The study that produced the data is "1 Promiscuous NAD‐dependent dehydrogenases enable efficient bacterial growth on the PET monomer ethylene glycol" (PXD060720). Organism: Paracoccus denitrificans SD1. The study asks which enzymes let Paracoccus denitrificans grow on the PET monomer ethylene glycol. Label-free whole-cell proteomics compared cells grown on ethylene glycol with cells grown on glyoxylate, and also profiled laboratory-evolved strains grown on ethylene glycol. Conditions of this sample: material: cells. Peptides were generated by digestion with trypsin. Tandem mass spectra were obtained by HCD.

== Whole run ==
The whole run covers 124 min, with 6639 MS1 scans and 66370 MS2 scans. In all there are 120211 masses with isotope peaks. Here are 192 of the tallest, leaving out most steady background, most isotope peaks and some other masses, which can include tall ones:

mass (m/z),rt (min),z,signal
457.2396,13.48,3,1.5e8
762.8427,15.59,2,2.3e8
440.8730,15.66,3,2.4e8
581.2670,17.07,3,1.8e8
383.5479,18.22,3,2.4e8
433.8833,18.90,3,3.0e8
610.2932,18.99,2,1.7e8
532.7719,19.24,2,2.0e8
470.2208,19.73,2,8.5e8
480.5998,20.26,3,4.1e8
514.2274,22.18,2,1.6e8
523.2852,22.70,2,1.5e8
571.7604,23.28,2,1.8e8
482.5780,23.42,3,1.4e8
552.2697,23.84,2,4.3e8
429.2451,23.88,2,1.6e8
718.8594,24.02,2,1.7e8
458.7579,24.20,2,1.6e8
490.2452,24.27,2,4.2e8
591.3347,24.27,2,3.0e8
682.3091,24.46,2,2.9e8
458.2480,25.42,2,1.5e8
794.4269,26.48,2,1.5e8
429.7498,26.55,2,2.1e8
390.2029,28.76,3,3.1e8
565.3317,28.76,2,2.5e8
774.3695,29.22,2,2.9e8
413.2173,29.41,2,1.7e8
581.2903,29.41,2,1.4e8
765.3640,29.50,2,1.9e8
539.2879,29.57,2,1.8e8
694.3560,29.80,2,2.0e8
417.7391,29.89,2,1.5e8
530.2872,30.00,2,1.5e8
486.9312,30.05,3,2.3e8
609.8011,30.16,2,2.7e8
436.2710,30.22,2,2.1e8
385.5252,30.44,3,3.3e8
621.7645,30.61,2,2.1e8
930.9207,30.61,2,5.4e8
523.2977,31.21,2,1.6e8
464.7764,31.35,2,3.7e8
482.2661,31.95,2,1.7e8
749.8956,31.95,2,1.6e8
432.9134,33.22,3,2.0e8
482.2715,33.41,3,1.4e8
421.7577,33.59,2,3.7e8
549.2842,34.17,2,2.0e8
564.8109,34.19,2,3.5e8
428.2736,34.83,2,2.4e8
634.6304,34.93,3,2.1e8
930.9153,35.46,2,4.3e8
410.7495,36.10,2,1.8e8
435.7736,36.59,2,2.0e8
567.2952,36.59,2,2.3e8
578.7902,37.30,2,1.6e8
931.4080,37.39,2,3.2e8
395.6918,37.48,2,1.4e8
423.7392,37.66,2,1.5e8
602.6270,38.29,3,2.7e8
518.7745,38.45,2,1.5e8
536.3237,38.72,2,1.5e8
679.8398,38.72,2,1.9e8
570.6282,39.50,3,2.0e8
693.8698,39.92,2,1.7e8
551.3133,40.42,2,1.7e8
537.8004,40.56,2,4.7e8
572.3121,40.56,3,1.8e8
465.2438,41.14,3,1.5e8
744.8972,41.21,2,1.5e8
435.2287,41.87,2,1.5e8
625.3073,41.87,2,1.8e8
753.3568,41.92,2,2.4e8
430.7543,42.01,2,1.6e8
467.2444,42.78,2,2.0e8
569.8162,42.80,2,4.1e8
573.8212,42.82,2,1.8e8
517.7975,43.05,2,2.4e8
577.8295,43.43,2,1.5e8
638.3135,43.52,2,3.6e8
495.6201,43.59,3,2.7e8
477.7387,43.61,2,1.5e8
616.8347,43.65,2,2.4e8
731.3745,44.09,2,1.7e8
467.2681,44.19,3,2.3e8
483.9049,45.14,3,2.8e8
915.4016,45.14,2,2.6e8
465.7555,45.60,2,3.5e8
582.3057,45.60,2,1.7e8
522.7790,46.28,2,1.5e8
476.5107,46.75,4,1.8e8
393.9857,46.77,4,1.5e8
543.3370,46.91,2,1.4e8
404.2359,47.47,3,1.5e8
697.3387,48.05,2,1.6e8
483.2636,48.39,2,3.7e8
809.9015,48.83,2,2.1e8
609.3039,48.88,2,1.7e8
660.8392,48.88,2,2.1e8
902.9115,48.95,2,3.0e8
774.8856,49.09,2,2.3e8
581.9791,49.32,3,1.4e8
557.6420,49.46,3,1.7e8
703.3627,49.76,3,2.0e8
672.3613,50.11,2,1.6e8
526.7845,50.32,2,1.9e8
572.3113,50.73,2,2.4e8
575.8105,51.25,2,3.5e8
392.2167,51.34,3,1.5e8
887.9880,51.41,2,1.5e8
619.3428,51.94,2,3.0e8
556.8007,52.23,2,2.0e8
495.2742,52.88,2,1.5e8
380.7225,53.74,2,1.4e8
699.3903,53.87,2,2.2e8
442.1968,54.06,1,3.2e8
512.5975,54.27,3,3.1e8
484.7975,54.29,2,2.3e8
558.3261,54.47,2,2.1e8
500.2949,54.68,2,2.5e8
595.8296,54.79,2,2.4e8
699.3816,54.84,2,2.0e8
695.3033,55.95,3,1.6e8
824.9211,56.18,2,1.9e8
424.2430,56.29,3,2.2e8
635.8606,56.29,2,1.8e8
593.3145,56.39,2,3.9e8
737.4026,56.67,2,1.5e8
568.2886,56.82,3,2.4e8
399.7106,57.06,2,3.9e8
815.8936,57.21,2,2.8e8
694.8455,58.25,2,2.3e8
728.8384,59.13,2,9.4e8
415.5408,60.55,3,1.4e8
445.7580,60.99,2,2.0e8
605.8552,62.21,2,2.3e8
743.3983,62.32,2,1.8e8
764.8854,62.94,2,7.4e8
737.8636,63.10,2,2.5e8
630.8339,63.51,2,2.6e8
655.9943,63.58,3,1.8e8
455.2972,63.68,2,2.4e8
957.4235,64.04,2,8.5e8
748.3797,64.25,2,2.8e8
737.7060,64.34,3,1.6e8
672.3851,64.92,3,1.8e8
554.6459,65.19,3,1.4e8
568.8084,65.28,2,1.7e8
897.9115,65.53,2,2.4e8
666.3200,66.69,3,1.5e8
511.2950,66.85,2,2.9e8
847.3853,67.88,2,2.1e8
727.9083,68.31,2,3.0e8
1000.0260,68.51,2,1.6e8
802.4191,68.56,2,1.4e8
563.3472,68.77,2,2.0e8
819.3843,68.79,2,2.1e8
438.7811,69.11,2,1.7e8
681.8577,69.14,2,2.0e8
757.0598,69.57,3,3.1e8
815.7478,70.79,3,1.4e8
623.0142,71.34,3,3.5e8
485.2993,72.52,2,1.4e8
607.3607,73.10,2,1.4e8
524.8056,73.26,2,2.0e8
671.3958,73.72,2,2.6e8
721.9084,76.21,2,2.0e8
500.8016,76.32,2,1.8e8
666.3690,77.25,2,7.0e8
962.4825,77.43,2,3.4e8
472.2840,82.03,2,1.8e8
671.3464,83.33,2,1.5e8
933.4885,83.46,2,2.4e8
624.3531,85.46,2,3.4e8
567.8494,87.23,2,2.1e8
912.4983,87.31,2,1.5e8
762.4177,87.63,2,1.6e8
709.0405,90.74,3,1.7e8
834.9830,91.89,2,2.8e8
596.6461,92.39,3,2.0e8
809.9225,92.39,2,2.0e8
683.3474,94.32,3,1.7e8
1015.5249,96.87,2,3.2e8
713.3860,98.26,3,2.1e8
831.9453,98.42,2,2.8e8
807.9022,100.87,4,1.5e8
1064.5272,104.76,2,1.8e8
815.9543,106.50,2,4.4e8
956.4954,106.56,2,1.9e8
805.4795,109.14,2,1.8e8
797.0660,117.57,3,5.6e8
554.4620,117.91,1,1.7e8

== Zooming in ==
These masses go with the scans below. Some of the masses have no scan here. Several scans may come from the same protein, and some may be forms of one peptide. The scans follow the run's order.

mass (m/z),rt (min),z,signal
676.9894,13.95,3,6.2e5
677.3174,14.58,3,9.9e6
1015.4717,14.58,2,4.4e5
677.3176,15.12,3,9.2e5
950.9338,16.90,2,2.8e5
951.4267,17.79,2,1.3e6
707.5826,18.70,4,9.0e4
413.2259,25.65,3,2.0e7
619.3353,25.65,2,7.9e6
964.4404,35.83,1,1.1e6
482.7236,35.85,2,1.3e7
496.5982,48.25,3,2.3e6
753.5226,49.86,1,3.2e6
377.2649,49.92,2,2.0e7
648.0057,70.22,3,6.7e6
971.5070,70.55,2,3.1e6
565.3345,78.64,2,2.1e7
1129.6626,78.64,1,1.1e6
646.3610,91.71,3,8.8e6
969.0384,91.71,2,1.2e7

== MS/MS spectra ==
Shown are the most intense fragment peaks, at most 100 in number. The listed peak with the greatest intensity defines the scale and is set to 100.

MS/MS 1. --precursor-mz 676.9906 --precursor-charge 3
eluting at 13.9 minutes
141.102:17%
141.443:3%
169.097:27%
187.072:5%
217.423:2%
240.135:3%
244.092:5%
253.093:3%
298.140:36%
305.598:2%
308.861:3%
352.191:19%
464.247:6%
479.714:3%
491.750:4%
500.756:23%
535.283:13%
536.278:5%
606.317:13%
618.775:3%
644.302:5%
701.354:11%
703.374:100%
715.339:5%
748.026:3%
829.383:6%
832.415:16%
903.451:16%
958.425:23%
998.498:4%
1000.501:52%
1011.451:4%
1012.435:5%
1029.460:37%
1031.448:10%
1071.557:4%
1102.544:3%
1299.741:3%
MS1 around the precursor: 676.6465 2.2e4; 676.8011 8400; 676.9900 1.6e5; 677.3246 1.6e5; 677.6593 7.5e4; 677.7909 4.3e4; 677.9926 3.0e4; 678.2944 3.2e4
Best hit: KSDNGAAAGGEAPAEPAATTSR - very high
Annotation:
141.102	internal-AP-CO
169.097	internal-AP
187.072	internal-GE
240.135	internal-APA
244.092	internal-GGE
298.140	internal-EAP
352.191	y7²⁺
464.247	y4
479.714	b11²⁺
491.750	y10-H2O²⁺
500.756	y10²⁺
535.283	y5
536.278	y11²⁺
606.317	y6
644.302	b7
703.374	y7
715.339	b8
829.383	b10
832.415	y8
903.451	y9
958.425	b11
1000.501	y10
1011.451	b12-H2O
1012.435	b12-NH3
1029.460	b12
1071.557	y11

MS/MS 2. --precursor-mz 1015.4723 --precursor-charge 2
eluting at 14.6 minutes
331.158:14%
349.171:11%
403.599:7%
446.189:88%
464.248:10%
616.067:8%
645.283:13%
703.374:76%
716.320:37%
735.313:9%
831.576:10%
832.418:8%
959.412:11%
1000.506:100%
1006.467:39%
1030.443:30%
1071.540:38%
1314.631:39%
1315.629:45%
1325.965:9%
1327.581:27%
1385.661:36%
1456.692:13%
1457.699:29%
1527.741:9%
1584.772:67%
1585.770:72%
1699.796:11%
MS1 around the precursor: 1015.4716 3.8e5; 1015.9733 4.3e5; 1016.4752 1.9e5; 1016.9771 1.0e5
Compared with scan 1, the neutral mass is about 0.98 Da heavier. Recurring here: that scan's y4, y7, y8, y10 and y11. Moved by the same mass: scan 1's b7 to 645.283, b8 to 716.320, b11 to 959.412, b12 to 1030.443.
Best hit: KSDN[+0.9840]GAAAGGEAPAEPAATTSR - very high
Annotation:
331.158	b3
446.189	b4
464.248	y4
645.283	b7
703.374	y7
716.320	b8
832.418	y8
959.412	b11
1000.506	y10
1006.467	parent-H2O²⁺
1030.443	b12
1071.540	y11
1314.631	y14
1315.629	y14 13C
1327.581	b15
1385.661	y15
1456.692	y16
1527.741	y17
1584.772	y18
1585.770	y18 13C
1699.796	y19

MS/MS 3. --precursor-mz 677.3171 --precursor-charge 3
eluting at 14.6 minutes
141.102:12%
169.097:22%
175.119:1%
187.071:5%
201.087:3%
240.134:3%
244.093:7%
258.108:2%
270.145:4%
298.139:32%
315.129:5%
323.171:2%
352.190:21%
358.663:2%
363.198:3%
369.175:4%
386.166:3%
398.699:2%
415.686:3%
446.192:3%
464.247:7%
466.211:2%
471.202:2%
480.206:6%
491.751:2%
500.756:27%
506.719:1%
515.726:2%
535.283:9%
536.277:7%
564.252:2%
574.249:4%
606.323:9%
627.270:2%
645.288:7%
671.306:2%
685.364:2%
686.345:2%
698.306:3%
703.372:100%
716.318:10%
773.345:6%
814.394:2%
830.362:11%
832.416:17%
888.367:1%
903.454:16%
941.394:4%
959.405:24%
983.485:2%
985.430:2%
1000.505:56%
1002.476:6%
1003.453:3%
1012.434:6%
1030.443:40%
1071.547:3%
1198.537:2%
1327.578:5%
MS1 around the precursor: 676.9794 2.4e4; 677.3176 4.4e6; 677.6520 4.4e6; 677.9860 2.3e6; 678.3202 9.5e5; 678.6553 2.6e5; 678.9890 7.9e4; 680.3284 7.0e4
The same neutral mass as scan 2, at another charge and at about the same time. Shared peaks include scan 2's b11, b12, b15, y4, y7, y8, y10 and y11.
Best hit: KSDN[+0.9840]GAAAGGEAPAEPAATTSR - high
Annotation:
141.102	internal-AP-CO
169.097	internal-AP
175.119	y1
187.071	internal-GE
201.087	internal-EA
240.134	internal-APA
244.093	internal-N[+0.9840]GA
258.108	internal-GEA
298.139	internal-EAP
315.129	internal-N[+0.9840]GAA
352.190	y7²⁺
358.663	b8²⁺
363.198	y3
369.175	internal-EAPA
415.686	b10²⁺
446.192	b4
464.247	y4
471.202	b11-H2O²⁺
480.206	b11²⁺
491.751	y10-H2O²⁺
500.756	y10²⁺
506.719	b12-H2O²⁺
515.726	b12²⁺
535.283	y5
536.277	y11²⁺
564.252	b13²⁺
574.249	b6
606.323	y6
627.270	b7-H2O
645.288	b7
685.364	y7-H2O
686.345	y7-NH3
698.306	b8-H2O
703.372	y7
716.318	b8
773.345	b9
830.362	b10
832.416	y8
903.454	y9
941.394	b11-H2O
959.405	b11
983.485	y10-NH3
1000.505	y10
1012.434	b12-H2O
1030.443	b12
1071.547	y11
1198.537	b14
1327.578	b15

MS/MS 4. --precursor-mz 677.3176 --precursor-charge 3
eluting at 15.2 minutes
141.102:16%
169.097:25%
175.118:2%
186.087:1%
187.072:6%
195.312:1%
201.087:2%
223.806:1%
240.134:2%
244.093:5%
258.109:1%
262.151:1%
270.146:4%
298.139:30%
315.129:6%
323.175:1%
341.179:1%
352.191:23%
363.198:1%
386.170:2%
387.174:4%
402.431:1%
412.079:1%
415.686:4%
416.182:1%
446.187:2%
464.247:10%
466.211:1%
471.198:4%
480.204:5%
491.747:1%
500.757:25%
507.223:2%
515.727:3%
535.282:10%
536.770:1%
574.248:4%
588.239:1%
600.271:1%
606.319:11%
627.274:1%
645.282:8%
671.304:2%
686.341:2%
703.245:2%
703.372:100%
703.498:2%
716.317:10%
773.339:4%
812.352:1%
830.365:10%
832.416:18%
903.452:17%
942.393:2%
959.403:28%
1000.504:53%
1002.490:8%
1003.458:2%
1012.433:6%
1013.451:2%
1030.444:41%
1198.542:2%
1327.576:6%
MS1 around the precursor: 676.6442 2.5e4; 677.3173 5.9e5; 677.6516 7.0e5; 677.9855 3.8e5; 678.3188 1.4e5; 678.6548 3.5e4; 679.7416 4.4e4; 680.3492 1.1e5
The same neutral mass as scan 2, in a different charge state. Recurring here: that scan's b8, b11, b12, b15, y4, y7, y8 and y10.
Best hit: KSDN[+0.9840]GAAAGGEAPAEPAATTSR - high
Annotation:
141.102	internal-AP-CO
169.097	internal-AP
175.118	y1
186.087	internal-AGG
187.072	internal-GE
201.087	internal-EA
240.134	internal-APA
244.093	internal-N[+0.9840]GA
258.109	internal-GEA
262.151	y2
298.139	internal-EAP
315.129	internal-N[+0.9840]GAA
341.179	internal-PAAT
352.191	y7²⁺
363.198	y3
387.174	b9²⁺
415.686	b10²⁺
446.187	b4
464.247	y4
471.198	b11-H2O²⁺
480.204	b11²⁺
491.747	y10-H2O²⁺
500.757	y10²⁺
515.727	b12²⁺
535.282	y5
574.248	b6
606.319	y6
627.274	b7-H2O
645.282	b7
686.341	y7-NH3
703.372	y7
716.317	b8
773.339	b9
812.352	b10-H2O
830.365	b10
832.416	y8
903.452	y9
959.403	b11
1000.504	y10
1012.433	b12-H2O
1030.444	b12
1198.542	b14
1327.576	b15

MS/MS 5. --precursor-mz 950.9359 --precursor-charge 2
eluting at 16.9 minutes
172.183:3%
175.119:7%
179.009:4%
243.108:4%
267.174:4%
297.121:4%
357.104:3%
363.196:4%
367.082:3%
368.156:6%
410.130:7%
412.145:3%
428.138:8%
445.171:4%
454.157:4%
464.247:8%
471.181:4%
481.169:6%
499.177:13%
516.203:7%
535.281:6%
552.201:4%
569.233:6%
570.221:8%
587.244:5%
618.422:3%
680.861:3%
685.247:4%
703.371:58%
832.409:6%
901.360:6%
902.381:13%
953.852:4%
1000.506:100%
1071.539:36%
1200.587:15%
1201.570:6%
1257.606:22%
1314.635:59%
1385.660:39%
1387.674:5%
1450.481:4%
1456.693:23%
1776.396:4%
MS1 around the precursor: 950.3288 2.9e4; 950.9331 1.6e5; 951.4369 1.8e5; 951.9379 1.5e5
Compared with scan 1, the neutral mass is about 128.09 Da lighter. The peaks in common include scan 1's y4, y5, y7, y8, y10 and y11. Shifted by that mass: that scan's b7 to 516.203 (b6 here), b8 to 587.244 (b7 here), b12 to 901.360 (b11 here).
Best hit: SDNGAAAGGEAPAEPAATTSR - very high
Annotation:
175.119	y1
243.108	internal-NGA
357.104	b4-NH3
363.196	y3
428.138	b5-NH3
445.171	b5
464.247	y4
499.177	b6-NH3
516.203	b6
535.281	y5
569.233	b7-H2O
570.221	b7-NH3
587.244	b7
703.371	y7
832.409	y8
901.360	b11
1000.506	y10
1071.539	y11
1200.587	y12
1257.606	y13
1314.635	y14
1385.660	y15
1456.693	y16

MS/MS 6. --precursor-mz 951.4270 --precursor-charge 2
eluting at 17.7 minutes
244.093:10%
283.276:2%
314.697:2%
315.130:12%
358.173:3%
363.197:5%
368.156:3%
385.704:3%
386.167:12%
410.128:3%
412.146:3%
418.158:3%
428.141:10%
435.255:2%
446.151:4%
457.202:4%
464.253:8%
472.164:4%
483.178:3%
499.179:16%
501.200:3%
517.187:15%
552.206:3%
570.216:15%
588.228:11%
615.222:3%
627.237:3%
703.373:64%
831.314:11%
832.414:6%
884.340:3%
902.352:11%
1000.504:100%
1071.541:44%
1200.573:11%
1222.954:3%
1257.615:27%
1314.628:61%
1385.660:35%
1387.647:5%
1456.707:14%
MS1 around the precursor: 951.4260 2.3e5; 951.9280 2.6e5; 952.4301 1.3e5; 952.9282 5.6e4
Relative to scan 5, this peptide measures about 0.98 Da heavier. Recurring here: that scan's y8, y10, y11, y12, y13, y14, y15 and y16. Moved by the same mass: scan 5's b5 to 446.151, b6 to 517.187, b7 to 588.228, b11 to 902.352.
Best hit: SDN[+0.9840]GAAAGGEAPAEPAATTSR - high
Annotation:
244.093	internal-N[+0.9840]GA
315.130	internal-N[+0.9840]GAA
363.197	y3
418.158	a5
428.141	b5-H2O
446.151	b5
464.253	y4
499.179	b6-H2O
517.187	b6
570.216	b7-H2O
588.228	b7
627.237	b8-H2O
703.373	y7
831.314	b10
832.414	y8
884.340	b11-H2O
902.352	b11
1000.504	y10
1071.541	y11
1200.573	y12
1257.615	y13
1314.628	y14
1385.660	y15
1456.707	y16

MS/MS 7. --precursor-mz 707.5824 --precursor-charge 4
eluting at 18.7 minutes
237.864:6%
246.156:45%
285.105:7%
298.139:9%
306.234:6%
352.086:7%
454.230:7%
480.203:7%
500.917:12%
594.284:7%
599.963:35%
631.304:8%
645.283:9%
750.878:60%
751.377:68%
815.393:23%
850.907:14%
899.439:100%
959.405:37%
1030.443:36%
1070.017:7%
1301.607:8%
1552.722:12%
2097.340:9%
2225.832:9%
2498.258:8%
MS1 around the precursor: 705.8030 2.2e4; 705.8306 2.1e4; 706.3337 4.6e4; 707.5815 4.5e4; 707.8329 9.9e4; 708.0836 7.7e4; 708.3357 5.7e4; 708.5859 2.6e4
Against scan 4, the neutral mass is about 797.37 Da heavier. The peaks in common include scan 4's b7, b11, b11²⁺ and b12. Moved by the same mass, divided by the ion's charge: that scan's y7²⁺ to 750.878 (y15²⁺ here), y10²⁺ to 899.439 (y18²⁺ here).
Best hit: KSDN[+0.9840]GAAAGGEAPAEPAATTSRTGAPEDAR - moderate
Annotation:
246.156	y2
298.139	internal-EAP
480.203	b11²⁺
500.917	y15³⁺
599.963	y18³⁺
631.304	y12²⁺
645.283	b7
750.878	y15²⁺
751.377	y15²⁺ 13C
815.393	y16²⁺
850.907	y17²⁺
899.439	y18²⁺
959.405	b11
1030.443	b12

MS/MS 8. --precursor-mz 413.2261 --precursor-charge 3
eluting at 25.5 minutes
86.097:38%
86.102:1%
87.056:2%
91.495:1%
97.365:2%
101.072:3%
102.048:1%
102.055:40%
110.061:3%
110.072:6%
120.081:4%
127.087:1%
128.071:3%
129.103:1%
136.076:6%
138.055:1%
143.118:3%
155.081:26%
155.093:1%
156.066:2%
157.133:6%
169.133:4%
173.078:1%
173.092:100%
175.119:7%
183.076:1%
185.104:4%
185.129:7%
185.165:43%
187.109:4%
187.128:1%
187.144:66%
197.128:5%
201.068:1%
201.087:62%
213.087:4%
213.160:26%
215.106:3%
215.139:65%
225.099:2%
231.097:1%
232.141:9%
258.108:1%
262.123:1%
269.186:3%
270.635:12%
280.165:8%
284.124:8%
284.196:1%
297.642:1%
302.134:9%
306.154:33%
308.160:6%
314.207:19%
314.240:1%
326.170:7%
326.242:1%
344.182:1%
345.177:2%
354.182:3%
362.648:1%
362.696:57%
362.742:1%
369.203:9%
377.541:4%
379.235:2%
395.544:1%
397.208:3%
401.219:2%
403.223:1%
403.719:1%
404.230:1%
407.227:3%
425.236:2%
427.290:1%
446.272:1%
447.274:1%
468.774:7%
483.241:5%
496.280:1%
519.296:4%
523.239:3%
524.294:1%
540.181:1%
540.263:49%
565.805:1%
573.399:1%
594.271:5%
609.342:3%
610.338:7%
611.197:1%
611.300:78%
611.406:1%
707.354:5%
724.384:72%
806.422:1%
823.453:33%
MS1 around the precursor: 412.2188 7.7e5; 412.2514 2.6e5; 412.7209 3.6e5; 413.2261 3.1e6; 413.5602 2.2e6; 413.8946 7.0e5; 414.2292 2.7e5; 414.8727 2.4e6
Best hit: AETLVLAGNHGR - very high
Annotation:
86.097	L/I immonium
87.056	N immonium
102.055	E immonium
110.072	H immonium
157.133	internal-LA-CO
173.092	a2
175.119	y1
183.076	b2-H2O
185.104	y3²⁺
185.129	internal-LA
185.165	internal-LV-CO
187.144	internal-TL-CO
197.128	internal-TL-H2O
201.087	b2
213.087	internal-ET-H2O
213.160	internal-LV
215.139	internal-TL
231.097	internal-ET
232.141	y2
262.123	y5-NH3²⁺
270.635	y5²⁺
284.124	b3-H2O
284.196	internal-VLA
297.642	y6-NH3²⁺
302.134	b3
306.154	y6²⁺
314.207	internal-TLV
326.170	internal-ETL-H2O
326.242	internal-LVL
344.182	internal-ETL
354.182	y7-NH3²⁺
362.696	y7²⁺
369.203	y3
397.208	b4-H2O
403.719	y8-NH3²⁺
407.227	parent-H2O³⁺
427.290	internal-TLVL
468.774	y9²⁺
483.241	y4
496.280	b5-H2O
519.296	y10²⁺
523.239	y5-NH3
540.263	y5
594.271	y6-NH3
611.300	y6
707.354	y7-NH3
724.384	y7
806.422	y8-NH3
823.453	y8

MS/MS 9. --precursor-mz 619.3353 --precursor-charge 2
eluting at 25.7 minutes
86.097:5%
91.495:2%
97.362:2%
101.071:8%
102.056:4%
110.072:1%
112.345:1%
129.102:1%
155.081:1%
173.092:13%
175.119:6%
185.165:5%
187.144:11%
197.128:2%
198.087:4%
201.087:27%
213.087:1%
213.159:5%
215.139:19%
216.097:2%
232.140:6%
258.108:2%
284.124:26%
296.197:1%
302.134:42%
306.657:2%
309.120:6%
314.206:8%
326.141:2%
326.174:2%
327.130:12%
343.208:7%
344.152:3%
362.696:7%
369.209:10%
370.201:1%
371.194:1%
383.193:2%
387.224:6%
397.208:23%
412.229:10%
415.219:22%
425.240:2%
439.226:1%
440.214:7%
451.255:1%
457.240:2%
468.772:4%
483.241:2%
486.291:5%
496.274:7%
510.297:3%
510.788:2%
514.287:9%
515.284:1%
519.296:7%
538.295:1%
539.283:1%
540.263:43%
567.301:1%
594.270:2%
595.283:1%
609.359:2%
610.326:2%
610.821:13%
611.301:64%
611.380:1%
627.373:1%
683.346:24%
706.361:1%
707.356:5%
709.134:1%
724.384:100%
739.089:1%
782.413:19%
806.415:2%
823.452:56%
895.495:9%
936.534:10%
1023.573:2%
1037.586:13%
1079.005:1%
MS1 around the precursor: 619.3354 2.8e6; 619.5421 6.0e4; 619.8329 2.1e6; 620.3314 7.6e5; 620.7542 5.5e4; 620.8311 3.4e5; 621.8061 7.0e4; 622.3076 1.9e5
Same neutral mass as scan 8, in a different charge state and at about the same time. The peaks in common include that scan's y4, y5, y6, y7, y7²⁺, y8, y9²⁺ and y10²⁺.
Best hit: AETLVLAGNHGR - very high
Annotation:
86.097	L/I immonium
102.056	E immonium
110.072	H immonium
173.092	a2
175.119	y1
185.165	internal-LV-CO
187.144	internal-TL-CO
197.128	internal-TL-H2O
201.087	b2
213.159	internal-LV
215.139	internal-TL
232.140	y2
284.124	b3-H2O
296.197	internal-TLV-H2O
302.134	b3
314.206	internal-TLV
362.696	y7²⁺
387.224	a4
397.208	b4-H2O
412.229	y8²⁺
415.219	b4
468.772	y9²⁺
483.241	y4
486.291	a5
496.274	b5-H2O
510.788	y10-NH3²⁺
514.287	b5
519.296	y10²⁺
540.263	y5
594.270	y6-NH3
609.359	b6-H2O
610.326	parent-H2O²⁺
610.821	parent-NH3²⁺
611.301	y6
627.373	b6
707.356	y7-NH3
724.384	y7
823.452	y8
936.534	y9
1037.586	y10

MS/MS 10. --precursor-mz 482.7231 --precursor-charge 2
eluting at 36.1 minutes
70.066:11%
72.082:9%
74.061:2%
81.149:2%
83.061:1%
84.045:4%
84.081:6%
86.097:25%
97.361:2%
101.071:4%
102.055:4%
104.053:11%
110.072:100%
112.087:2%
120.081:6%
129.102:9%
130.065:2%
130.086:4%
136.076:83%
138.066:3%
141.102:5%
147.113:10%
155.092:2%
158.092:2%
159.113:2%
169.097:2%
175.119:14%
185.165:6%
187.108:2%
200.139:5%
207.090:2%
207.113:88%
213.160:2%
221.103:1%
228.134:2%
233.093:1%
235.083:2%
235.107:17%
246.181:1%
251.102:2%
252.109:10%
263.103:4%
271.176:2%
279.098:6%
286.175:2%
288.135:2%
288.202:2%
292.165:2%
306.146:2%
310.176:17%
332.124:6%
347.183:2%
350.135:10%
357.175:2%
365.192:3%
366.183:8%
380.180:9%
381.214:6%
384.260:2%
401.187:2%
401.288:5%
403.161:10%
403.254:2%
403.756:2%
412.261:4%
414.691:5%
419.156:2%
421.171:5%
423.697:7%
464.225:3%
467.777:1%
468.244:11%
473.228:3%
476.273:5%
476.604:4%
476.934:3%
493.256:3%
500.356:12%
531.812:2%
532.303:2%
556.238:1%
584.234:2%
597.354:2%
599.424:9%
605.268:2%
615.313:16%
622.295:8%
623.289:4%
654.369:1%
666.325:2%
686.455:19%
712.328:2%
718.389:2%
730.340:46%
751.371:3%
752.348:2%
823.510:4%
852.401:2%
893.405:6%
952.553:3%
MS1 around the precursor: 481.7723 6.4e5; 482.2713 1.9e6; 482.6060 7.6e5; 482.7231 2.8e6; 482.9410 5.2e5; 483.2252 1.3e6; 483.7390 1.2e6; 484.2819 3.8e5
Best hit: AYDFSAYK - very high
Annotation:
84.081	K-NH3 immonium
120.081	F immonium
129.102	y1-H2O
130.086	y1-NH3
136.076	Y immonium
147.113	y1
207.113	a2
235.107	b2
251.102	internal-YD-CO
263.103	internal-DF
279.098	internal-YD
288.135	internal-FSA-H2O
292.165	y2-H2O
306.146	internal-FSA
310.176	y2
332.124	b3-H2O
350.135	b3
381.214	y3
421.171	internal-DFSA
468.244	y4
556.238	a5
584.234	b5
615.313	y5
712.328	y6-H2O
730.340	y6
893.405	y7
Likely interfering peptide: HNLQEHSVVLIR, 3+, precursor 482.27. Ions: y1 175.119, b2 252.109, y2 288.202, b3 365.192, y3 401.288, y4 500.356, y5 599.424, b5 622.295, y6 686.455, y7 823.510, y8 952.553

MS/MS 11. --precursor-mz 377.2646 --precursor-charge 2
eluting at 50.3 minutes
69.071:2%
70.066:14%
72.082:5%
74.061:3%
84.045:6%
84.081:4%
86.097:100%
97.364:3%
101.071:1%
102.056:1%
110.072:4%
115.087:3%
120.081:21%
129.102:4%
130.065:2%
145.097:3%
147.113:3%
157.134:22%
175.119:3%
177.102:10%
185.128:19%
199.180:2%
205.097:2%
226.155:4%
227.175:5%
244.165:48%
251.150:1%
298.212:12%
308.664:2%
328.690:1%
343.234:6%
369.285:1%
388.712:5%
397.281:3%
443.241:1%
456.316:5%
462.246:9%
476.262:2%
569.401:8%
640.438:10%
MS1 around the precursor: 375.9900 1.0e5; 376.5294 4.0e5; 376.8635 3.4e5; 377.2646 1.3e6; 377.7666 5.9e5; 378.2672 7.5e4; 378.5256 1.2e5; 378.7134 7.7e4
Best hit: IAILVPK - very high
Annotation:
70.066	P immonium
72.082	V immonium
84.081	K-NH3 immonium
86.097	L/I immonium
129.102	y1-H2O
147.113	y1
157.134	a2
185.128	b2
199.180	internal-IL-CO
226.155	y2-H2O
227.175	internal-IL
244.165	y2
298.212	b3
343.234	y3
397.281	internal-AILV
456.316	y4
569.401	y5
640.438	y6

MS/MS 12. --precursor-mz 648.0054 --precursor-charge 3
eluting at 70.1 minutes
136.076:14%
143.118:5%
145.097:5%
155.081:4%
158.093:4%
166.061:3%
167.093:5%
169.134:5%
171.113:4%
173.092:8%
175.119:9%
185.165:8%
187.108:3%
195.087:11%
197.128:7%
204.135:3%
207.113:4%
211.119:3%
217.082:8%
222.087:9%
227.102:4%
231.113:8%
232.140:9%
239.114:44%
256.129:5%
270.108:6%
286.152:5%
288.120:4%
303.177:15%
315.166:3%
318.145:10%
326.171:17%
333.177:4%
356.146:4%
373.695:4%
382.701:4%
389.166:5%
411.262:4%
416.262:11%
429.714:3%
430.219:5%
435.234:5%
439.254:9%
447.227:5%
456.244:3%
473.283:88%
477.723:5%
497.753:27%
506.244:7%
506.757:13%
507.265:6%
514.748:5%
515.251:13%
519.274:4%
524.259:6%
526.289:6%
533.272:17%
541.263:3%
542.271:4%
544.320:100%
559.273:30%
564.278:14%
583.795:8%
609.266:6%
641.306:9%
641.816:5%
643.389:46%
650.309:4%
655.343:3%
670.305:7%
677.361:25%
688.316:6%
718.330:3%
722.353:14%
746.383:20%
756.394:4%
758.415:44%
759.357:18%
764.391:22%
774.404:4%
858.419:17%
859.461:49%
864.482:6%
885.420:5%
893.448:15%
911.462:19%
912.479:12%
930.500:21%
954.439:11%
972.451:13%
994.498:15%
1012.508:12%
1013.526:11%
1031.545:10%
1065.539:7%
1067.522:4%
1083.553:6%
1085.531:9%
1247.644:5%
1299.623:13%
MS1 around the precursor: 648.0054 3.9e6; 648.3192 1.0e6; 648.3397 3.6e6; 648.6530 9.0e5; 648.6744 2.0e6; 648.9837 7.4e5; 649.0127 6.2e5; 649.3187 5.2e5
Best hit: THPVEISFTATDVAGLAGR - very high
Annotation:
143.118	internal-VA-CO
145.097	internal-TA-CO
155.081	internal-TA-H2O
158.093	y1-NH3
169.134	internal-PV-CO
171.113	internal-VA
173.092	internal-TA
175.119	y1
197.128	internal-PV
211.119	a2
217.082	internal-TD
232.140	y2
239.114	b2
270.108	internal-ATD-H2O
286.152	y3-NH3
288.120	internal-ATD
303.177	y3
326.171	internal-PVE
373.695	b7-H2O²⁺
382.701	b7²⁺
389.166	internal-TATD
416.262	y4
435.234	b4
439.254	internal-PVEI
447.227	b8-H2O²⁺
473.283	y5
497.753	b9-H2O²⁺
506.757	b9²⁺
526.289	internal-PVEIS
533.272	b10-H2O²⁺
542.271	b10²⁺
544.320	y6
564.278	b5
583.795	b11-H2O²⁺
641.306	b12-H2O²⁺
643.389	y7
650.309	b12²⁺
677.361	b6
746.383	b7-H2O
758.415	y8
764.391	b7
859.461	y9
893.448	b8-H2O
911.462	b8
930.500	y10
994.498	b9-H2O
1012.508	b9
1031.545	y11
1065.539	b10-H2O
1083.553	b10
1247.644	y13-H2O
1299.623	b12
Likely interfering peptide: KAYDMIYSIVAEPEEGK, 3+, precursor 648.32. Ions: y2 204.135, y3 333.177, y5 559.273, b5 609.266, y6 688.316, b6 722.353, y7 759.357, y8 858.419, b7 885.420, b8 972.451, b9 1085.531

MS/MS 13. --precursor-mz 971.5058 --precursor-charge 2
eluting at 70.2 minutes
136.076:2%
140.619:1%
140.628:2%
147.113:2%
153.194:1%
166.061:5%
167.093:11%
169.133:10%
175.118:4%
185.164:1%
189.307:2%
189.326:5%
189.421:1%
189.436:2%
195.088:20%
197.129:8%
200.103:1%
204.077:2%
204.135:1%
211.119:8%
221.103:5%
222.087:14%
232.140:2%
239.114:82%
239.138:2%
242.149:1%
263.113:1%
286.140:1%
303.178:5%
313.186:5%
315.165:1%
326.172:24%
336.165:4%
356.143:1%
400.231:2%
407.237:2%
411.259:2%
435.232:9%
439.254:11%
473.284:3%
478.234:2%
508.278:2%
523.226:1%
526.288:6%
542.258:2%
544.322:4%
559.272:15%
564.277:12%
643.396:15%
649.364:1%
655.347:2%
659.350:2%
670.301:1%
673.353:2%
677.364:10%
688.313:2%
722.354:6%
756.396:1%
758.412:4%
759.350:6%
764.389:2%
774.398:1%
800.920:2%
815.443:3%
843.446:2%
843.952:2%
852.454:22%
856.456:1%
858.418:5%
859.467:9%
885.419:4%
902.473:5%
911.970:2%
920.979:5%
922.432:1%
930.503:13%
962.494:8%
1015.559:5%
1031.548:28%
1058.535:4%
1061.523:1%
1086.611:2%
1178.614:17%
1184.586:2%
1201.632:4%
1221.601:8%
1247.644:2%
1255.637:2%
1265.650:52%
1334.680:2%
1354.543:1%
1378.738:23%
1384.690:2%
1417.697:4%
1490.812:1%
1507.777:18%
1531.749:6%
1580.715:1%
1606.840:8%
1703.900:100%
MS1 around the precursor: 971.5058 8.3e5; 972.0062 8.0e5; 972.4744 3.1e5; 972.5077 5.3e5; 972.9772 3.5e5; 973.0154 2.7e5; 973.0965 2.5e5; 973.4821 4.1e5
The same neutral mass as scan 12, at another charge and at about the same time. The peaks in common include that scan's y3, y5, y6, y7, y8, y9, y10 and y11.
Best hit: THPVEISFTATDVAGLAGR - very high
Annotation:
169.133	internal-PV-CO
175.118	y1
197.129	internal-PV
211.119	a2
221.103	b2-H2O
232.140	y2
239.114	b2
242.149	internal-AGL
286.140	internal-DVA
303.178	y3
313.186	internal-AGLA
326.172	internal-PVE
336.165	b3
407.237	a4
435.232	b4
439.254	internal-PVEI
473.284	y5
526.288	internal-PVEIS
544.322	y6
564.277	b5
643.396	y7
649.364	a6
659.350	b6-H2O
673.353	internal-PVEISF
677.364	b6
758.412	y8
764.389	b7
843.446	y17-H2O²⁺
843.952	y17-NH3²⁺
852.454	y17²⁺
859.467	y9
911.970	y18-H2O²⁺
920.979	y18²⁺
930.503	y10
962.494	parent-H2O²⁺
1031.548	y11
1178.614	y12
1184.586	b11
1247.644	y13-H2O
1265.650	y13
1378.738	y14
1507.777	y15
1606.840	y16
1703.900	y17
Likely interfering peptide: KAYDMIYSIVAEPEEGK, 2+, precursor 971.98. Ions: y1 147.113, y2 204.135, y5 559.272, y6 688.313, b6 722.354, y7 759.350, y8 858.418, b7 885.419, y10 1058.535, y11 1221.601, b11 1255.637, y12 1334.680, b12 1384.690

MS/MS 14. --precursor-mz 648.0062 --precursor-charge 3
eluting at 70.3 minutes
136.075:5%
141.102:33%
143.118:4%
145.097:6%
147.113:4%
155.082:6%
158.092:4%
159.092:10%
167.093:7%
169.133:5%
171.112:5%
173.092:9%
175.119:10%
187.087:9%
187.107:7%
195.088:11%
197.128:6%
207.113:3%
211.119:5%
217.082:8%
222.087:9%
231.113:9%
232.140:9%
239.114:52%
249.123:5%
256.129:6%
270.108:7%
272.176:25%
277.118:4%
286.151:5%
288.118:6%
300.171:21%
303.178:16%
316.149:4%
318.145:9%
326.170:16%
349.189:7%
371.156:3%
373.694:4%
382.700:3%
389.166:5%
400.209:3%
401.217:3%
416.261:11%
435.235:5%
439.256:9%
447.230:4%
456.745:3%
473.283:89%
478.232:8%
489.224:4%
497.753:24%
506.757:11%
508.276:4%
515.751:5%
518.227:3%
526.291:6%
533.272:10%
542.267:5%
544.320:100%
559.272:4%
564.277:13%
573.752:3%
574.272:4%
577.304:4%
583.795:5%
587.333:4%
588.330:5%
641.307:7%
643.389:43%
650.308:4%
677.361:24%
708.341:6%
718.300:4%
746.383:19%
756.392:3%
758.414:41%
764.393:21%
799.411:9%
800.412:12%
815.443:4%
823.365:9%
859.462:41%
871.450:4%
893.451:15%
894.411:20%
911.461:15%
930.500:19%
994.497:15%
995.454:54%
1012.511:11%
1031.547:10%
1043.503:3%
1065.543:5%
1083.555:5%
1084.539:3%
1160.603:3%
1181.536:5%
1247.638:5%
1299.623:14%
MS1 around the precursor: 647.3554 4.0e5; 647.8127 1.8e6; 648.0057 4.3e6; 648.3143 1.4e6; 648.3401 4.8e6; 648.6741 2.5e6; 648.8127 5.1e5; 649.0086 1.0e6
Same neutral mass as scan 13, at another charge and at about the same time. The peaks in common include scan 13's y3, y5, y6, y7, y8, y9, y10 and y11.
Best hit: THPVEISFTATDVAGLAGR - very high
Annotation:
143.118	internal-VA-CO
145.097	internal-TA-CO
155.082	internal-TA-H2O
158.092	y1-NH3
169.133	internal-PV-CO
171.112	internal-VA
173.092	internal-TA
175.119	y1
197.128	internal-PV
211.119	a2
217.082	internal-TD
231.113	internal-FT-H2O
232.140	y2
239.114	b2
249.123	internal-FT
270.108	internal-ATD-H2O
286.151	y3-NH3
288.118	internal-ATD
303.178	y3
316.149	internal-TDV
326.170	internal-PVE
373.694	b7-H2O²⁺
382.700	b7²⁺
389.166	internal-TATD
416.261	y4
435.235	b4
439.256	internal-PVEI
447.230	b8-H2O²⁺
456.745	y10-H2O²⁺
473.283	y5
497.753	b9-H2O²⁺
506.757	b9²⁺
533.272	b10-H2O²⁺
544.320	y6
564.277	b5
583.795	b11-H2O²⁺
641.307	b12-H2O²⁺
643.389	y7
650.308	b12²⁺
677.361	b6
746.383	b7-H2O
758.414	y8
764.393	b7
859.462	y9
893.451	b8-H2O
911.461	b8
930.500	y10
994.497	b9-H2O
1012.511	b9
1031.547	y11
1065.543	b10-H2O
1083.555	b10
1160.603	y12-H2O
1247.638	y13-H2O
1299.623	b12
Likely interfering peptide: LWTADMVEAMK, 2+, precursor 647.81. Ions: y1 147.113, b2 300.171, y3 349.189, b3 401.217, y4 478.232, y5 577.304, y6 708.341, y7 823.365, y8 894.411, y9 995.454, y10 1181.536

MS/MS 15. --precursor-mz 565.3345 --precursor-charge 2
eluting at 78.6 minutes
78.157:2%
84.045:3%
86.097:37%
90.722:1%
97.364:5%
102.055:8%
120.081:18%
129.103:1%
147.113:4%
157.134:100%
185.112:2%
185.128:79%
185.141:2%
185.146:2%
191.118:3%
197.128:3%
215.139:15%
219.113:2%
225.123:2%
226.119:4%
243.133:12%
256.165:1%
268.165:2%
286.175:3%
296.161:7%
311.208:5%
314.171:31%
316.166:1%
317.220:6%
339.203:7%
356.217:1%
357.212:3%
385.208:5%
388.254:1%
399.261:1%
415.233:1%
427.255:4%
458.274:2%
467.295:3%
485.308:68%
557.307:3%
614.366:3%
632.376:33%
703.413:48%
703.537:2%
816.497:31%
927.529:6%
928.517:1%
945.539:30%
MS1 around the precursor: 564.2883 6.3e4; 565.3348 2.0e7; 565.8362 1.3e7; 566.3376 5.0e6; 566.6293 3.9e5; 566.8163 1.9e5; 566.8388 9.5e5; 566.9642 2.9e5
Best hit: ALELAFPAGLK - very high
Annotation:
84.045	E-H2O immonium
86.097	L/I immonium
102.055	E immonium
120.081	F immonium
129.103	y1-H2O
147.113	y1
157.134	a2
185.128	b2
191.118	internal-AF-CO
215.139	internal-LE-CO
219.113	internal-AF
225.123	internal-LE-H2O
226.119	internal-PAG
243.133	internal-LE
286.175	a3
296.161	b3-H2O
314.171	b3
316.166	internal-AFP
317.220	y3
339.203	internal-PAGL
356.217	internal-LEL
388.254	y4
399.261	a4
427.255	b4
485.308	y5
632.376	y6
703.413	y7
816.497	y8
927.529	y9-H2O
928.517	y9-NH3
945.539	y9

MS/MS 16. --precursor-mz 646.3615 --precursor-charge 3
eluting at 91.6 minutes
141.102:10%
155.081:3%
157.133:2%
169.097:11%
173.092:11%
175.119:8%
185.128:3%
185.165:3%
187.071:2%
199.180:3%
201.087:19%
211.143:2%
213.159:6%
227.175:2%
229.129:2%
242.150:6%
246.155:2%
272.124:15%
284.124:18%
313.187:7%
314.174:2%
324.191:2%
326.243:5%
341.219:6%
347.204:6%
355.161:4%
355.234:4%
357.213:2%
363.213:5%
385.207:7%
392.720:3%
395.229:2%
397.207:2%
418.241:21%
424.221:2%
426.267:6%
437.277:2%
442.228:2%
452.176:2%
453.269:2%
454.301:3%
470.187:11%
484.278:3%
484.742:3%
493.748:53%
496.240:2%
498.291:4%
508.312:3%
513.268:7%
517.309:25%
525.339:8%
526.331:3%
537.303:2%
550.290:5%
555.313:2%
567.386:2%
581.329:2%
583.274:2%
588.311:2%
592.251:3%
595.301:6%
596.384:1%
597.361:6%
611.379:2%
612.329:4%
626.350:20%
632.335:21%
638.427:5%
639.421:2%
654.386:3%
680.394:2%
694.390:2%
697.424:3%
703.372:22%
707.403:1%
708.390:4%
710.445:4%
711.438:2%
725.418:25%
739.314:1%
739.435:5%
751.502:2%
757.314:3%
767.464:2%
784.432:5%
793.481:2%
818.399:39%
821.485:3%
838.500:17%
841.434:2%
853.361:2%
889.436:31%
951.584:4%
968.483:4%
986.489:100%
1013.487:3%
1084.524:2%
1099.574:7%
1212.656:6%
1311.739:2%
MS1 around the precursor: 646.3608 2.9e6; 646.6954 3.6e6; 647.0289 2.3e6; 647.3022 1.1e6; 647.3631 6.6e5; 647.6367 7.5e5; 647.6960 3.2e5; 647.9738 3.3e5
Best hit: AEALQLVLLPADADVATAR - very high
Annotation:
141.102	internal-PA-CO
157.133	internal-AL-CO
169.097	internal-PA
173.092	a2
175.119	y1
185.128	internal-AL
185.165	internal-LV-CO
187.071	internal-AD
199.180	internal-LL-CO
201.087	b2
211.143	internal-LP
213.159	internal-LV
227.175	internal-LL
229.129	y2-NH3
242.150	internal-LQ
246.155	y2
272.124	b3
284.124	internal-PAD
313.187	internal-ALQ
326.243	internal-LVL
341.219	internal-QLV
347.204	y3
355.161	internal-PADA
355.234	internal-LQL
357.213	a4
385.207	b4
397.207	internal-LPAD
418.241	y4
426.267	internal-ALQL
442.228	internal-EALQ
454.301	internal-LQLV
470.187	internal-PADAD
484.742	y10-H2O²⁺
493.748	y10²⁺
496.240	b5-NH3
513.268	b5
517.309	y5
550.290	y11²⁺
626.350	b6
632.335	y6
697.424	a7
703.372	y7
707.403	b7-H2O
708.390	b7-NH3
725.418	b7
818.399	y8
838.500	b8
889.436	y9
951.584	b9
968.483	y10-H2O
986.489	y10
1099.574	y11
1212.656	y12

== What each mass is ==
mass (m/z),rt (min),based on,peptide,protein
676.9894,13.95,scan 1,KSDNGAAAGGEAPAEPAATTSR,pepA
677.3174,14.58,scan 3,KSDN[+0.9840]GAAAGGEAPAEPAATTSR,pepA
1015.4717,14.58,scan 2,KSDN[+0.9840]GAAAGGEAPAEPAATTSR,pepA
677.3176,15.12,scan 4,KSDN[+0.9840]GAAAGGEAPAEPAATTSR,pepA
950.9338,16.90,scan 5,SDNGAAAGGEAPAEPAATTSR,pepA
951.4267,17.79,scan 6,SDN[+0.9840]GAAAGGEAPAEPAATTSR,pepA
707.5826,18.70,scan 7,KSDN[+0.9840]GAAAGGEAPAEPAATTSRTGAPEDAR (uncertain),"pepA, if the peptide is right"
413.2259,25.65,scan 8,AETLVLAGNHGR,pepA
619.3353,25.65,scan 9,AETLVLAGNHGR,pepA
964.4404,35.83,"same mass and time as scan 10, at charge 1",AYDFSAYK,pepA
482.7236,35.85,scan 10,AYDFSAYK,pepA
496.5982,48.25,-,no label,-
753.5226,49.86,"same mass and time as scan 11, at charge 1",IAILVPK,pepA
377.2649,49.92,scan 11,IAILVPK,pepA
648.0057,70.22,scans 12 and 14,THPVEISFTATDVAGLAGR,pepA
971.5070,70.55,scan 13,THPVEISFTATDVAGLAGR,pepA
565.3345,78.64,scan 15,ALELAFPAGLK,pepA
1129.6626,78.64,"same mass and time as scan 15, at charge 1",ALELAFPAGLK,pepA
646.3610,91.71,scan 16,AEALQLVLLPADADVATAR,pepA
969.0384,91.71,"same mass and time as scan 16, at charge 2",AEALQLVLLPADADVATAR,pepA

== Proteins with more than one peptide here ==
- Scans 1, 2, 3, 4, 5, 6, 8, 9, 10, 11, 12, 13, 14, 15 and 16: 8 peptides of Probable cytosol aminopeptidase (pepA, A1B0H0). These scans cover residues 2-20, 24-30, 63-92, 105-116, 128-135 and 138-159 of its 533 residues. Scan 7 may belong here too.